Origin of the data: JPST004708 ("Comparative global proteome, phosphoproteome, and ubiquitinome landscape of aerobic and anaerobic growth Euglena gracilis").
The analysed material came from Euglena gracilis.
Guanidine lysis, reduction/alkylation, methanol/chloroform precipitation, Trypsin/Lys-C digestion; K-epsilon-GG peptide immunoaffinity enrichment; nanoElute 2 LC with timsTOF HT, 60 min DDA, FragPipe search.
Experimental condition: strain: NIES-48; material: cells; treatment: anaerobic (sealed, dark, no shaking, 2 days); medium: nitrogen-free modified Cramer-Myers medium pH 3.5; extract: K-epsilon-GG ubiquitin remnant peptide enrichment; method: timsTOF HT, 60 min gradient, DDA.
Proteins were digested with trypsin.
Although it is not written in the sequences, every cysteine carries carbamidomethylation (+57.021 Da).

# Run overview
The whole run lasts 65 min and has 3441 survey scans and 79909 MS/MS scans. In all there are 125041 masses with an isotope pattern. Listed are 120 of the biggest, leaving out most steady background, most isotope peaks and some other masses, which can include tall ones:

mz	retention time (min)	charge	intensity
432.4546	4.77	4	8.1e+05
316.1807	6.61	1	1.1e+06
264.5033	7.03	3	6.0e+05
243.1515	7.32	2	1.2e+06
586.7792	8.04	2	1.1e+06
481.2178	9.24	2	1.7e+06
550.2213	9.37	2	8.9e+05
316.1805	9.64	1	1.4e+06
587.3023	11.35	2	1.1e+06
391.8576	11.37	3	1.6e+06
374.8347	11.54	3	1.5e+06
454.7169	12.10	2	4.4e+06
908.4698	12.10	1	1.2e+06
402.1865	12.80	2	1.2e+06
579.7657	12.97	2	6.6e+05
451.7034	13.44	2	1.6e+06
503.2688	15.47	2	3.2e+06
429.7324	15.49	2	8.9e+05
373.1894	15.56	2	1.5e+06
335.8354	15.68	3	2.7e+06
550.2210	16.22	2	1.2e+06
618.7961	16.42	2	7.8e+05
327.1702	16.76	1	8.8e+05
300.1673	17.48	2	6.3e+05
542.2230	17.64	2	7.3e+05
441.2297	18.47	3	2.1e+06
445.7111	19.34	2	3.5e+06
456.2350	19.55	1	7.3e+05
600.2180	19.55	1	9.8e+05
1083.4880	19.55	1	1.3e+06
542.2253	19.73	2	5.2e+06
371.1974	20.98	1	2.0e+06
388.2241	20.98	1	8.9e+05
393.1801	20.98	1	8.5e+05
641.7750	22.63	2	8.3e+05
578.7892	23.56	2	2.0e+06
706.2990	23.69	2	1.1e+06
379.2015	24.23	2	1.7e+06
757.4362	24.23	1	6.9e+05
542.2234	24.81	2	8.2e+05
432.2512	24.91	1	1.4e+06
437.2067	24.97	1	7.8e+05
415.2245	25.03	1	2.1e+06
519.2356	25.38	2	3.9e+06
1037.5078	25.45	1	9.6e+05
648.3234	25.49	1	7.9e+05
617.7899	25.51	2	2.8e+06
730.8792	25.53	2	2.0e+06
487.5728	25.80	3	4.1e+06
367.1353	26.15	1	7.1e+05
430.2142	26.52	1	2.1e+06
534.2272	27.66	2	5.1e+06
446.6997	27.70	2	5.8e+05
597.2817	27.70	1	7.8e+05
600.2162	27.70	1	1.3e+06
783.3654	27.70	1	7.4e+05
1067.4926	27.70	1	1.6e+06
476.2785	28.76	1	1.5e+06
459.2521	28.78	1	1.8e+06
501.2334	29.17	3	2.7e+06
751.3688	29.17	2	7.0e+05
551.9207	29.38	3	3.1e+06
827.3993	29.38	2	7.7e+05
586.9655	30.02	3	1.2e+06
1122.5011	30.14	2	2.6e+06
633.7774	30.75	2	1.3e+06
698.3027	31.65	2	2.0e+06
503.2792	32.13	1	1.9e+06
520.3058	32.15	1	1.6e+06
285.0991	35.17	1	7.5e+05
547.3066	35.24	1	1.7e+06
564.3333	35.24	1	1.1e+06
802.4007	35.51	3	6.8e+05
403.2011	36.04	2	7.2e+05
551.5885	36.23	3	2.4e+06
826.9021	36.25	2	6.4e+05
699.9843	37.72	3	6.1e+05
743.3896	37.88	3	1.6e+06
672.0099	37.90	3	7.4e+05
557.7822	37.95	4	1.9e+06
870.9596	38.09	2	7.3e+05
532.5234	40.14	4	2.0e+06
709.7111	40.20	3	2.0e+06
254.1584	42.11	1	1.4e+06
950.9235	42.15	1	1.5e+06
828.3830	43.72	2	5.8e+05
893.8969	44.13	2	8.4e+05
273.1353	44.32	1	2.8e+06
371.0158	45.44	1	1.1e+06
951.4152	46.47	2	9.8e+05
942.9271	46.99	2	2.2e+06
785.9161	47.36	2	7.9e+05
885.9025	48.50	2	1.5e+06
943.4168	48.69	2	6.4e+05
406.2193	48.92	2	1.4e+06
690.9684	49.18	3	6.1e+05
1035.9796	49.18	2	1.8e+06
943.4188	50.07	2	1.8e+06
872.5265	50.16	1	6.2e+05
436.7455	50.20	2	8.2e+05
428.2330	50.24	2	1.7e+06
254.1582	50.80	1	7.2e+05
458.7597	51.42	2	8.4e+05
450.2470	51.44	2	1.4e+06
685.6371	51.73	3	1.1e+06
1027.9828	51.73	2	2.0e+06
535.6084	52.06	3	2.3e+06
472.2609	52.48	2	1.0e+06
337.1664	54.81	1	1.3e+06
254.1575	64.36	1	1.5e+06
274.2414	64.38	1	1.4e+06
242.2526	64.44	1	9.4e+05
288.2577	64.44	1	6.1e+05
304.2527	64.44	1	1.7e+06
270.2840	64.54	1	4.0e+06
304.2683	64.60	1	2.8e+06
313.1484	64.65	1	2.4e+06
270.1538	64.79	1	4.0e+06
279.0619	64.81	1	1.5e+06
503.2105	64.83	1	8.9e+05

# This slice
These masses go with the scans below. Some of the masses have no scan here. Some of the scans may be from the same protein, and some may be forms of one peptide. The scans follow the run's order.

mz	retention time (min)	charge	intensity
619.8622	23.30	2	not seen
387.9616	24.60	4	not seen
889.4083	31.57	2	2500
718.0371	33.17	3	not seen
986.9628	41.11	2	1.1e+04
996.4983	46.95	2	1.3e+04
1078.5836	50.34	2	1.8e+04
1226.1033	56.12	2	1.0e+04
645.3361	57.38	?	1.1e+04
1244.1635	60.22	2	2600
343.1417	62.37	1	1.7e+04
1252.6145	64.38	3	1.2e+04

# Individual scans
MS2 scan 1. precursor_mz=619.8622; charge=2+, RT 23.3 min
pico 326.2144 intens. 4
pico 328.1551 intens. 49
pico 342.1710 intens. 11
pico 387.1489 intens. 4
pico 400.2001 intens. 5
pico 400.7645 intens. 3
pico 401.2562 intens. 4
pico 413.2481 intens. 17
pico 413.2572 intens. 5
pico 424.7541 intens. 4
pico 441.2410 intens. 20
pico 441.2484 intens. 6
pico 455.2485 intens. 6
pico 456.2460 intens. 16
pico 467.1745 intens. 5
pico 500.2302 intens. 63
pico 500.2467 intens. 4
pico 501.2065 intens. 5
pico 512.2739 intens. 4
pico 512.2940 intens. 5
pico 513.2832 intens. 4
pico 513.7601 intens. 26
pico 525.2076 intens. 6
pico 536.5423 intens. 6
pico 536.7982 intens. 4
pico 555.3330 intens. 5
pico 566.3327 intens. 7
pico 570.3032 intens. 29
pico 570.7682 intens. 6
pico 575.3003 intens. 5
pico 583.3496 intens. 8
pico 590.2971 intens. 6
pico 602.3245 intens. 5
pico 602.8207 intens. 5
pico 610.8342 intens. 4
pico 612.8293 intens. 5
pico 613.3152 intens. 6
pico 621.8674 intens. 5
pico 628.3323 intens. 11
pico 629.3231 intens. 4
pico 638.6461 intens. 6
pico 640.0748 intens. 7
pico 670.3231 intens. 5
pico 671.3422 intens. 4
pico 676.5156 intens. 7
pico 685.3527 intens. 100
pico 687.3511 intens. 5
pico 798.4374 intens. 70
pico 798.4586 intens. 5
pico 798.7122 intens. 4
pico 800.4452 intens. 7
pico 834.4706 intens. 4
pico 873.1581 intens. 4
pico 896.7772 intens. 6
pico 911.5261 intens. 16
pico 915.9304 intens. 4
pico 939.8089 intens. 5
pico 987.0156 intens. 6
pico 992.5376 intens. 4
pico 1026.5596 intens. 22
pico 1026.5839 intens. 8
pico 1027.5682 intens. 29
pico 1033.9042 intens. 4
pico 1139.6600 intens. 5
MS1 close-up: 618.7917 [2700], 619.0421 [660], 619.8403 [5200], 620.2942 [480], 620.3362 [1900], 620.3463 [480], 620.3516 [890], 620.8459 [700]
Peptide: VLDILGKPNNR, 0.99
From: Pyruvate dehydrogenase [NADP(+)], mitochondrial (PNO, Q94IN5, Euglena gracilis)
Ions assigned:
| m/z | ion |
|---|---|
| 441.25 | b4 |
| 500.25 | y4 |
| 513.76 | y9^2 |
| 570.30 | y10^2 |
| 610.83 | precursor-H2O^2 |
| 628.33 | y5 |
| 685.35 | y6 |
| 798.46 | y7 |
| 911.53 | y8 |
| 1026.56 | y9 |
| 1139.66 | y10 |

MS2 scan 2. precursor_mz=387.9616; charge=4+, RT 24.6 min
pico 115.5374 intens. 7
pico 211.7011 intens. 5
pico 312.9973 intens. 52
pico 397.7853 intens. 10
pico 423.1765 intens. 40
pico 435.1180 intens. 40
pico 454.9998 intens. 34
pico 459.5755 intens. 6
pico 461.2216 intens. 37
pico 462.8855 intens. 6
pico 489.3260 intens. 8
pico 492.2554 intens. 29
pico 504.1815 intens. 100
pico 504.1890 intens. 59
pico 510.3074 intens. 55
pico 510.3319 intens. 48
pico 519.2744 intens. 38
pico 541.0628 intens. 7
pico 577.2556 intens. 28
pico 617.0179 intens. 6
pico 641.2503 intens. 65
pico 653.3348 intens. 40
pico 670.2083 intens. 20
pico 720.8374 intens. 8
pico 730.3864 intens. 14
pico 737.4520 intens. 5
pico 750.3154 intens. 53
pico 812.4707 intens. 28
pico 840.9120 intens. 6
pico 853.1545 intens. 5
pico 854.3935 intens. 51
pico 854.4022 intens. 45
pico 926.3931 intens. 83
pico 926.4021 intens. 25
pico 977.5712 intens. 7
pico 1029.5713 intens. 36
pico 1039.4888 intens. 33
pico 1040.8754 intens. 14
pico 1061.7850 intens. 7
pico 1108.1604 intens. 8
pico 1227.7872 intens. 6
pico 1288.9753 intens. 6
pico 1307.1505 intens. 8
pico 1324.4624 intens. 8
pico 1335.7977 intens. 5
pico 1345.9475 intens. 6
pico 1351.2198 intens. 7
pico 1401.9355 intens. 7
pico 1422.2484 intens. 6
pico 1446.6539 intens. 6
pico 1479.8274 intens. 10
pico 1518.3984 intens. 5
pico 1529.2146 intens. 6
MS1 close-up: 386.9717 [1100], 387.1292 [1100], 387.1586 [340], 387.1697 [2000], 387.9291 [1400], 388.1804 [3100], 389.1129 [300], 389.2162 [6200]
Peptide: ERHPGSFDIIHLK, 0.45
From: 40S ribosomal protein S4 (A0A7L5NVH6, Euglena gracilis), if the peptide is right
Ions assigned:
| m/z | ion |
|---|---|
| 510.33 | y4 |
| 926.40 | b8 |
| 1029.57 | y9 |
| 1039.49 | b9 |

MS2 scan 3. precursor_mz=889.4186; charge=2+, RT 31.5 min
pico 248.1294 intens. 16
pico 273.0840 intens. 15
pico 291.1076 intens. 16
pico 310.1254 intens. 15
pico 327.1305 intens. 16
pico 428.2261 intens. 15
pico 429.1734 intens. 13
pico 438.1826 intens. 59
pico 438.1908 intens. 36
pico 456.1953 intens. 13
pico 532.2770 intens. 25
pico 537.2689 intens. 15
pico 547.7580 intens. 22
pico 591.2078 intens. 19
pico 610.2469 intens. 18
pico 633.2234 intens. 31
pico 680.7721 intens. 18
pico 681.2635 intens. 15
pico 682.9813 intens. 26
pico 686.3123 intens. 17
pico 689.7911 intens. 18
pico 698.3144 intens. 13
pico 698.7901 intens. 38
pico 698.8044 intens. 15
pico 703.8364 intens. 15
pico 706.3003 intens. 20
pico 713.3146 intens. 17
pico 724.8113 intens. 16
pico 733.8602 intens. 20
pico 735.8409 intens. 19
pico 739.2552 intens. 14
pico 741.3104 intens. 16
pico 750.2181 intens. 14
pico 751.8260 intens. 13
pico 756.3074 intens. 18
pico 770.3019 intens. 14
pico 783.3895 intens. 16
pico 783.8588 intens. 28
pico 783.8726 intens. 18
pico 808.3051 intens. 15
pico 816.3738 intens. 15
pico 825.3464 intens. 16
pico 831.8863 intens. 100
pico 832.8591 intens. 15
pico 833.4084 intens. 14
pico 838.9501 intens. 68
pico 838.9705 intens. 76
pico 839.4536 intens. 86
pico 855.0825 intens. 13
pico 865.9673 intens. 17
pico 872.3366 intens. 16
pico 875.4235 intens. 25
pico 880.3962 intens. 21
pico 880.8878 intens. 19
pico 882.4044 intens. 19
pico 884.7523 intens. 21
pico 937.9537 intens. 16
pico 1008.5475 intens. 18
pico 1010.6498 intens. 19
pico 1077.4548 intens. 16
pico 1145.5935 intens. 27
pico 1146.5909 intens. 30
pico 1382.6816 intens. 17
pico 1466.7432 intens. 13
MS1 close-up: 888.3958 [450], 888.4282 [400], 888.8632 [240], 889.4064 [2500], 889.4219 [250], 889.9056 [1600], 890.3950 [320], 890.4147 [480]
Peptide: DPYQEHTDFLSQGLK, 0.65
From: Small ribosomal subunit protein uS5 (A0A7L5NZR6, Euglena gracilis), if the peptide is right
Ions assigned:
| m/z | ion |
|---|---|
| 770.30 | b6 |
| 783.39 | y13^2 |
| 816.37 | b14^2 |
| 831.89 | y14^2 |
| 880.40 | precursor-H2O^2 |
| 880.89 | precursor-NH3^2 |
| 1008.55 | y9 |
| 1145.59 | y10 |
| 1146.59 | y10+i |

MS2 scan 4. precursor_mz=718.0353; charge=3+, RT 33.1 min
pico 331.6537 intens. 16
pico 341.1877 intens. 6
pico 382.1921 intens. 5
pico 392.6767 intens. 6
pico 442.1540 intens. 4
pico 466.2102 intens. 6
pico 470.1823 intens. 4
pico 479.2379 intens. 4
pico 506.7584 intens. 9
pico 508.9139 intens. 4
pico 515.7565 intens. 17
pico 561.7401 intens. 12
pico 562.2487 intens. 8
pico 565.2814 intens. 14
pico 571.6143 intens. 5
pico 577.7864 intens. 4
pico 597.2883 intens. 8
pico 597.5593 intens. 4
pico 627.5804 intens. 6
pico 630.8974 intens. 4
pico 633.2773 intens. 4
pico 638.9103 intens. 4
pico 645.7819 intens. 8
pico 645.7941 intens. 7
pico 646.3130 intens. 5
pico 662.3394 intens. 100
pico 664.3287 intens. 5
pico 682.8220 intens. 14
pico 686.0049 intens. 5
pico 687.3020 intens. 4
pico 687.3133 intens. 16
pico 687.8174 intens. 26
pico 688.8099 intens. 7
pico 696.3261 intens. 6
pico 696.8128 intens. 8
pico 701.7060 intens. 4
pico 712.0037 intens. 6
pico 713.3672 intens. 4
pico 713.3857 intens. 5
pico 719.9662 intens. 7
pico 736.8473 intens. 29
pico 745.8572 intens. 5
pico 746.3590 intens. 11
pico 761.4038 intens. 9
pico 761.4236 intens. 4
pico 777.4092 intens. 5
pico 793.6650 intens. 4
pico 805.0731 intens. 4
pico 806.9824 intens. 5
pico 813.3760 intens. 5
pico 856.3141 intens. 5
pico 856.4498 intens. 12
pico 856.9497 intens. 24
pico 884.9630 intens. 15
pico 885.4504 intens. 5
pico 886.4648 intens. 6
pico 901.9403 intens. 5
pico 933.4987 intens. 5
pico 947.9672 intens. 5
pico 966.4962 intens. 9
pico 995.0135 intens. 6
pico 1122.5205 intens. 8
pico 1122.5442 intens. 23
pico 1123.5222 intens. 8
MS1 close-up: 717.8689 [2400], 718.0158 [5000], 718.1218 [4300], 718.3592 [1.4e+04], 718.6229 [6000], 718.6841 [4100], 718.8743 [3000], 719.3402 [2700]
Peptide: YGYGPPRPAYPATVPVAYAAA, 0.99
From: Cytoskeletal protein (Q39720, Euglena gracilis)
Ions assigned:
| m/z | ion |
|---|---|
| 466.21 | y5 |
| 565.28 | y6 |
| 645.79 | b12^2 |
| 662.34 | y7 |
| 687.31 | b13-H2O^2 |
| 687.82 | b13-NH3^2 |
| 696.33 | b13^2 |
| 712.00 | precursor-H2O^3 |
| 736.85 | b14-H2O^2 |
| 745.86 | b14^2 |
| 761.42 | y8 |
| 856.45 | y17^2 |
| 884.96 | y18^2 |
| 885.45 | y18^2+i |
| 933.50 | y10 |
| 966.50 | y19^2 |
| 995.01 | y20^2 |
| 1122.54 | b10 |

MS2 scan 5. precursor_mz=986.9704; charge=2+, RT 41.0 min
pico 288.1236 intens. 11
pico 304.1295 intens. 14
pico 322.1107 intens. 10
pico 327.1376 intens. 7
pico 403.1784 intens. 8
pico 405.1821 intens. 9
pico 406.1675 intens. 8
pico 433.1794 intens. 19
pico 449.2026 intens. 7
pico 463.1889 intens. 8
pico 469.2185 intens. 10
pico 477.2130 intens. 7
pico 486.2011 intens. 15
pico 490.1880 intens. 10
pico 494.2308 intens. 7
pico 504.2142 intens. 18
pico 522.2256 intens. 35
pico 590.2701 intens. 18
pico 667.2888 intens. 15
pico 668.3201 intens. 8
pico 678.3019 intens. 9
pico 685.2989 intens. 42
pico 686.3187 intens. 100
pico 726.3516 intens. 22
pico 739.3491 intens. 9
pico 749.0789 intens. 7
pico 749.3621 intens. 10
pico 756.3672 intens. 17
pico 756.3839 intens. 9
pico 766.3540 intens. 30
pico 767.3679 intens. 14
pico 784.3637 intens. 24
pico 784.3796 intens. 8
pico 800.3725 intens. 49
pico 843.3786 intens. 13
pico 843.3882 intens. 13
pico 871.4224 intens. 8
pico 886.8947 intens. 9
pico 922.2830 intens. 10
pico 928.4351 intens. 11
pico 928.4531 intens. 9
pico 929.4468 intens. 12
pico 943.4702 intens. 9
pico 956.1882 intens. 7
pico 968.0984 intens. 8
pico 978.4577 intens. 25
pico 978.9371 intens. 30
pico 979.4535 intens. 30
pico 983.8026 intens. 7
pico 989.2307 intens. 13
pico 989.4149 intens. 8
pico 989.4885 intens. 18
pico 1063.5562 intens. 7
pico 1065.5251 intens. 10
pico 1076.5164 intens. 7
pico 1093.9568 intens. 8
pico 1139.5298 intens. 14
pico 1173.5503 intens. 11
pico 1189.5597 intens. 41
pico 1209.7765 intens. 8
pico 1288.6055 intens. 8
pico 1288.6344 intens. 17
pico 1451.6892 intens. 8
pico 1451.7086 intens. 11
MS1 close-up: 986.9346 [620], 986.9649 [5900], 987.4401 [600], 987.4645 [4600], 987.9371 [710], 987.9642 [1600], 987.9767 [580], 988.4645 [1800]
Peptide: SLSYAYVNFQNPVDAER, 0.99
From: Polyadenylate-binding protein (PABP1A, A0AA51UB21, Euglena gracilis)
Ions assigned:
| m/z | ion |
|---|---|
| 504.21 | internal-NFQN |
| 667.29 | b6-H2O |
| 668.32 | y6-H2O |
| 685.30 | b6 |
| 726.35 | y12^2 |
| 756.38 | a7 |
| 766.35 | b7-H2O |
| 767.37 | b7-H2O+i |
| 784.38 | b7 |
| 800.37 | y7 |
| 843.39 | y14^2 |
| 886.89 | y15^2 |
| 928.45 | y8 |
| 943.47 | y16^2 |
| 978.46 | precursor-NH3^2 |
| 1173.55 | b10 |
| 1189.56 | y10 |
| 1288.63 | y11 |
| 1451.69 | y12 |

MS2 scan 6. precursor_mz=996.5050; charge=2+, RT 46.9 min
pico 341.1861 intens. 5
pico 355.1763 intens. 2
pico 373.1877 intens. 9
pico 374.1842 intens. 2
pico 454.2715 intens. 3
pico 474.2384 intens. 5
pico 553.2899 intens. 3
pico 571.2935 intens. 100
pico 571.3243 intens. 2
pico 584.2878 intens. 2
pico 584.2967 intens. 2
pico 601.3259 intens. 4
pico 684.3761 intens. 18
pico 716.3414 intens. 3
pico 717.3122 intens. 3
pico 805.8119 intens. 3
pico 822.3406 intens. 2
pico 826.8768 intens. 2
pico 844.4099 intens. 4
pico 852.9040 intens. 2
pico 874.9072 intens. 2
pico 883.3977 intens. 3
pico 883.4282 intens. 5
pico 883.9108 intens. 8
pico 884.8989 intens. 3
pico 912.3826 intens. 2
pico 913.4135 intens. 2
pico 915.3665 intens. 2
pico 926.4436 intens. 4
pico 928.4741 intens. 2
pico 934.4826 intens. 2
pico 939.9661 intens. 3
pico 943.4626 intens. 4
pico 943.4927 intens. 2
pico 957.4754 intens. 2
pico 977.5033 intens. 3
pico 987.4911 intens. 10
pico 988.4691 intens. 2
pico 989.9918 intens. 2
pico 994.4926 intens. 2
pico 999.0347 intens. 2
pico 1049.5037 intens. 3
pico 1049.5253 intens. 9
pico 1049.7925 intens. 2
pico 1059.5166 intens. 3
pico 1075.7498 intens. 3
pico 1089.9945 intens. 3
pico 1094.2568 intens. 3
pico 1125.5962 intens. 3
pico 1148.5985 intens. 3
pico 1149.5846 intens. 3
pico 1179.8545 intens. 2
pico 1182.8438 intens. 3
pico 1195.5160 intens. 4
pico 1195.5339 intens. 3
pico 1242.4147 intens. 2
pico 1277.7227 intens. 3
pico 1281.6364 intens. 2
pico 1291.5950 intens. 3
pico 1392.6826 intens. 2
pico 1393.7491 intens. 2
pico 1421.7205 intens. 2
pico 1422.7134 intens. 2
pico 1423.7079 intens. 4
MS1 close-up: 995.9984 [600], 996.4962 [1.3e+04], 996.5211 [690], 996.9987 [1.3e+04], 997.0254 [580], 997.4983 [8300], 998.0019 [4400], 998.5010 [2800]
Peptide: ILNLM(+15.99)DQVDSYIPTPTR, 0.99
From: Elongation factor Tu, chloroplastic (tufA, P02991, Euglena gracilis)
Ions assigned:
| m/z | ion |
|---|---|
| 553.29 | y5-H2O |
| 571.32 | y5 |
| 584.30 | b5-NH3 |
| 601.33 | b5 |
| 716.34 | b6 |
| 844.41 | b7 |
| 874.91 | y15-NH3^2 |
| 883.43 | y15^2 |
| 926.44 | b8-NH3 |
| 934.48 | y8 |
| 939.97 | y16^2 |
| 943.49 | b8 |
| 987.49 | precursor-H2O^2 |
| 1049.53 | y9 |
| 1148.60 | y10 |
| 1149.58 | y10+i |
| 1291.60 | b11-NH3 |
| 1421.72 | b12 |
| 1422.71 | b12+i |

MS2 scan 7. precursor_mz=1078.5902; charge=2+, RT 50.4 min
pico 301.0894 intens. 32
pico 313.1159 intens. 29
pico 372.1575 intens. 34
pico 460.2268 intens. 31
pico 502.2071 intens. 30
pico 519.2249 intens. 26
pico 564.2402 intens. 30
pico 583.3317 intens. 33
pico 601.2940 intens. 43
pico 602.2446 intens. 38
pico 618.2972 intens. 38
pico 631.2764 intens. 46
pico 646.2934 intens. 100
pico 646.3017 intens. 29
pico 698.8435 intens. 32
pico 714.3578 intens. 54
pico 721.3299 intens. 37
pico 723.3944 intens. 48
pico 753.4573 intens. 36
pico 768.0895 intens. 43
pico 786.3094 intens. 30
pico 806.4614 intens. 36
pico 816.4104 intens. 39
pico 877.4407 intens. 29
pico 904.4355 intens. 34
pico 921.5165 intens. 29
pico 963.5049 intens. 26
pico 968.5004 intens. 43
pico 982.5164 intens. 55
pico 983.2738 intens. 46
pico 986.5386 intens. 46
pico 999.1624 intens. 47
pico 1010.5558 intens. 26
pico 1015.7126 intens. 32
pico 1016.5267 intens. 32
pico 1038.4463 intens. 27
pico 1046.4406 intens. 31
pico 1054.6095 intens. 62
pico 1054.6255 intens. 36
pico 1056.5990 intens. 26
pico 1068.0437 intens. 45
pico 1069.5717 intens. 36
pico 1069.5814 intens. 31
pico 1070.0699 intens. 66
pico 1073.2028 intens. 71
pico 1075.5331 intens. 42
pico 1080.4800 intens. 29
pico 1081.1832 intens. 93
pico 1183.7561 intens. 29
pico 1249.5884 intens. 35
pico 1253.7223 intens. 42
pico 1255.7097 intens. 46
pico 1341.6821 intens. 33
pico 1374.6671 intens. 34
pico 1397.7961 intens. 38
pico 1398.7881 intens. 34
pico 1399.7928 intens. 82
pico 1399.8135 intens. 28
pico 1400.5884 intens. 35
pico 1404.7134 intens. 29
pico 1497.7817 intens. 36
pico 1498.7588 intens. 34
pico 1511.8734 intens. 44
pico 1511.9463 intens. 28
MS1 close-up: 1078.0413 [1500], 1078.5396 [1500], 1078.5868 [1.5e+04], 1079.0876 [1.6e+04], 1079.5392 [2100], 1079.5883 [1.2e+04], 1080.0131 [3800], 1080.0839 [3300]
Peptide: ADNVFVIGSSIYHPLVSLPK, 0.90
From: 40S ribosomal protein S4 (A0A7L5NVH6, Euglena gracilis)
Ions assigned:
| m/z | ion |
|---|---|
| 646.30 | b6 |
| 753.46 | y7 |
| 816.41 | b8 |
| 1069.58 | precursor-H2O^2 |
| 1070.07 | precursor-NH3^2 |
| 1249.59 | b12-NH3 |
| 1253.72 | y11 |
| 1397.80 | y13 |
| 1398.79 | y13+i |
| 1399.81 | y13+2i |

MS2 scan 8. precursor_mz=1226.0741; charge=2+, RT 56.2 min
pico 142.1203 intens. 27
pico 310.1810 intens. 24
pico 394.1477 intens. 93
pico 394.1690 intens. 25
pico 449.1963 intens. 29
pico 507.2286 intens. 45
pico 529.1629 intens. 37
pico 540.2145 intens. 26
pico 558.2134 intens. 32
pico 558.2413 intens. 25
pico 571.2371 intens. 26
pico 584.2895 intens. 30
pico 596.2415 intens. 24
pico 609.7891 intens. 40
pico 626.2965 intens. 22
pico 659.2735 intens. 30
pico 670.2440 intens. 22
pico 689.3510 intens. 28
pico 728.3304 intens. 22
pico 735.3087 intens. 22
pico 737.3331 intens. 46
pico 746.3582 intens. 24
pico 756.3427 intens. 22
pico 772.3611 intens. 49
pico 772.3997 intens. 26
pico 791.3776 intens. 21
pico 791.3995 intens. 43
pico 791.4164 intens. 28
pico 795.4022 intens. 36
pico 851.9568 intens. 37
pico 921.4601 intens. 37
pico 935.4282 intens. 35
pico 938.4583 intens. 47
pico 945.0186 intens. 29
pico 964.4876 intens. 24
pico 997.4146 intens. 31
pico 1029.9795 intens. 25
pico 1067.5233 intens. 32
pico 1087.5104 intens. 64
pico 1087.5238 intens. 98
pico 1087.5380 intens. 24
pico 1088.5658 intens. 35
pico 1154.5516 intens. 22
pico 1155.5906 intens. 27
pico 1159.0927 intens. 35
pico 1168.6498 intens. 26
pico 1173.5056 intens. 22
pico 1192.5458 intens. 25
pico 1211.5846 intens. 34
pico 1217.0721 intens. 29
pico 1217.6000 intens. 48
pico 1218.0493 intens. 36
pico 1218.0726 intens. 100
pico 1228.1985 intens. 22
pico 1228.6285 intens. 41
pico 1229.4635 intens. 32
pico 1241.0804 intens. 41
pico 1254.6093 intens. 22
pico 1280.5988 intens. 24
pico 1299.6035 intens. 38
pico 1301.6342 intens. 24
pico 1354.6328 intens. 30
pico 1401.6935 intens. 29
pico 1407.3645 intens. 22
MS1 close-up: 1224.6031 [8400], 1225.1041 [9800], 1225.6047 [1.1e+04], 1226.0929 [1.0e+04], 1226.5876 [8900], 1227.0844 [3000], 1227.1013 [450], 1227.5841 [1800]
Peptide: SIDNQTLYDTFSQFGNILSCK, 0.90
From: Polyadenylate-binding protein (PABP1D, A0AA51UD16, Euglena gracilis)
Ions assigned:
| m/z | ion |
|---|---|
| 394.17 | y3 |
| 540.21 | b5-H2O |
| 558.24 | b5 |
| 659.27 | b6 |
| 772.40 | b7 |
| 791.42 | y7 |
| 921.46 | y8-NH3 |
| 935.43 | b8 |
| 938.46 | y8 |
| 1173.51 | y20-H2O^2 |
| 1217.07 | precursor-H2O^2 |
| 1217.60 | precursor-NH3^2 |
| 1280.60 | b11-H2O |
| 1401.69 | y12 |

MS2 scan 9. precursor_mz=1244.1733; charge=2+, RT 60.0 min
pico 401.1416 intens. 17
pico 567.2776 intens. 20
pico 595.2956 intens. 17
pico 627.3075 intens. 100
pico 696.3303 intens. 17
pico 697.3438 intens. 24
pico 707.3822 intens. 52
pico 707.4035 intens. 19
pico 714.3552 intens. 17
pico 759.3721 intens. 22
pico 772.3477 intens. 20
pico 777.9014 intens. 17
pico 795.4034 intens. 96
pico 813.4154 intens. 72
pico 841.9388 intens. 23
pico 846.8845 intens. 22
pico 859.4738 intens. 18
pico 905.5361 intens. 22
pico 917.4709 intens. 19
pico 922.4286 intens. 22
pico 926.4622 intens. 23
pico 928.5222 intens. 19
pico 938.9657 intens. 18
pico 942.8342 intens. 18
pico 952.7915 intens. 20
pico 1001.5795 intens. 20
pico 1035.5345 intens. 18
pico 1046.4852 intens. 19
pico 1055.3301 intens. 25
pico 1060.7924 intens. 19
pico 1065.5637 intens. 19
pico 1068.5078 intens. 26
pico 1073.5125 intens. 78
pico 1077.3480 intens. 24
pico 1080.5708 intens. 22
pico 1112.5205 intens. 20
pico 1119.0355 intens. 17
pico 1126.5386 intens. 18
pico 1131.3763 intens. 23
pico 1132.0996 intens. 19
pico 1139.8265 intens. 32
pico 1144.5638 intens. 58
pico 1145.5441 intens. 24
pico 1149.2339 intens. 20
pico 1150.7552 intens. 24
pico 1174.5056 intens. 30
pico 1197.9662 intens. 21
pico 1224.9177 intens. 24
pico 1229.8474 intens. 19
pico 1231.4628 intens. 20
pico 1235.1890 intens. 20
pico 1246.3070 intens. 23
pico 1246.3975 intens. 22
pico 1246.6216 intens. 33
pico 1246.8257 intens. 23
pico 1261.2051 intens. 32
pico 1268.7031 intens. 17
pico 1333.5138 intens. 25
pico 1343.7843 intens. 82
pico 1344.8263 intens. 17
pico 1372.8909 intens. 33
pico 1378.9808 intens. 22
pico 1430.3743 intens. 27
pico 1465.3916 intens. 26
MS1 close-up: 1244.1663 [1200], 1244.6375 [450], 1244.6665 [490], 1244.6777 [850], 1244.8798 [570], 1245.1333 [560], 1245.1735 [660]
Peptide: EVVEAVSVMEAPPMIVVGLVGYAK, 0.90
From: 60S large subunit ribosomal protein uL3 (A0A7L5NVJ1, Euglena gracilis)
Ions assigned:
| m/z | ion |
|---|---|
| 627.31 | b6 |
| 696.33 | b7-H2O |
| 707.40 | y7 |
| 714.36 | b7 |
| 795.40 | b8-H2O |
| 813.42 | b8 |
| 905.54 | y9 |
| 926.46 | b9-H2O |
| 1001.58 | y10-NH3 |
| 1073.51 | b10 |
| 1080.57 | y21^2 |
| 1126.54 | b11-H2O |
| 1144.56 | b11 |
| 1235.19 | precursor-H2O^2 |
| 1343.78 | y13 |

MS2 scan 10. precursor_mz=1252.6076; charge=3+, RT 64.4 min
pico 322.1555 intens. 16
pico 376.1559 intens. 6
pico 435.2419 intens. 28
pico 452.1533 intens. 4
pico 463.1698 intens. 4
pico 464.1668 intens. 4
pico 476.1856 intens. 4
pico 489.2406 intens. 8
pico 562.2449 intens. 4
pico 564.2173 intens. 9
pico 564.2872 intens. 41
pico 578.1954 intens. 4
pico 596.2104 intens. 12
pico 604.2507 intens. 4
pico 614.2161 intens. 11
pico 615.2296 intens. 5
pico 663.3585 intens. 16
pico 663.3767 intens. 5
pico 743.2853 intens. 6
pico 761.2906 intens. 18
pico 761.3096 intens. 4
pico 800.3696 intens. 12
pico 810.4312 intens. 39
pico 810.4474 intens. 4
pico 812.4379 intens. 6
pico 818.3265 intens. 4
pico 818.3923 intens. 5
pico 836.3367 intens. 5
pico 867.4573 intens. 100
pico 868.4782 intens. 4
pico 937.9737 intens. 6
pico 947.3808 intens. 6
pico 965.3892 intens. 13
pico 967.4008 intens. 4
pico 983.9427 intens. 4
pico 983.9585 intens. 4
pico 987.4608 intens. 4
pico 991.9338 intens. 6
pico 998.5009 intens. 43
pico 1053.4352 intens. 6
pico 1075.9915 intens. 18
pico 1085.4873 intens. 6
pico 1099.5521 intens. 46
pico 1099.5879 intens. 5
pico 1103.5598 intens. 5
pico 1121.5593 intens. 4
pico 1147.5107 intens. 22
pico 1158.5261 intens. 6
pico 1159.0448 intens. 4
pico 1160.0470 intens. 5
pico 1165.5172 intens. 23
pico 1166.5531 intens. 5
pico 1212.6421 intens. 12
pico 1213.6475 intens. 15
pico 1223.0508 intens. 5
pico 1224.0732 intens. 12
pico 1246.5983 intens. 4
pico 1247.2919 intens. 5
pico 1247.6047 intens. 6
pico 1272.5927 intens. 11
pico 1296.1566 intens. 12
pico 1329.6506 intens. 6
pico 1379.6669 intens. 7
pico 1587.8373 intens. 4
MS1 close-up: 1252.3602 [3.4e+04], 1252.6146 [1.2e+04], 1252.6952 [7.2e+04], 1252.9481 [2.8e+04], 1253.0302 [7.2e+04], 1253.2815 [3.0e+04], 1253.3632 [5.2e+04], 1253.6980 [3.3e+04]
Peptide: EGYTYFGFSLPFSGSQITWFEVLTMGFVEIFR, 0.90
From: Chloroplast light-harvesting protein CP29 Lhcb4 (A4QPH7, Euglena gracilis)
Ions assigned:
| m/z | ion |
|---|---|
| 663.38 | y5 |
| 743.29 | b6-H2O |
| 761.31 | b6 |
| 810.45 | y6 |
| 818.33 | b7 |
| 867.46 | y7 |
| 937.97 | y15^2 |
| 947.38 | b8-H2O |
| 965.39 | b8 |
| 998.50 | y8 |
| 1099.55 | y9 |
| 1121.56 | y19-H2O^2 |
| 1147.51 | b10-H2O |
| 1165.52 | b10 |
| 1212.64 | y10 |
| 1213.65 | y10+i |
| 1246.60 | precursor-H2O^3 |
| 1247.60 | y21^2 |
| 1296.16 | y22^2 |
| 1587.84 | y13 |

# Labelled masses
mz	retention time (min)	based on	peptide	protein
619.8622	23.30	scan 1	VLDILGKPNNR	PNO
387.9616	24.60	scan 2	ERHPGSFDIIHLK (only a guess)	40S ribosomal protein S4 (A0A7L5NVH6), if the peptide is right
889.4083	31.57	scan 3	DPYQEHTDFLSQGLK (uncertain)	Small ribosomal subunit protein uS5 (A0A7L5NZR6), if the peptide is right
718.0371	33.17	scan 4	YGYGPPRPAYPATVPVAYAAA	Cytoskeletal protein (Q39720)
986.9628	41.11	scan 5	SLSYAYVNFQNPVDAER	PABP1A
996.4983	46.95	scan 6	ILNLM(+15.99)DQVDSYIPTPTR	tufA
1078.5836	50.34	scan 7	ADNVFVIGSSIYHPLVSLPK	40S ribosomal protein S4 (A0A7L5NVH6)
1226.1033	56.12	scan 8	SIDNQTLYDTFSQFGNILSCK	PABP1D
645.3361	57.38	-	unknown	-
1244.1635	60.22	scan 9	EVVEAVSVMEAPPMIVVGLVGYAK	60S large subunit ribosomal protein uL3 (A0A7L5NVJ1)
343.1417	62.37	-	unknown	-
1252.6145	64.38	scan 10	EGYTYFGFSLPFSGSQITWFEVLTMGFVEIFR	Chloroplast light-harvesting protein CP29 Lhcb4 (A4QPH7)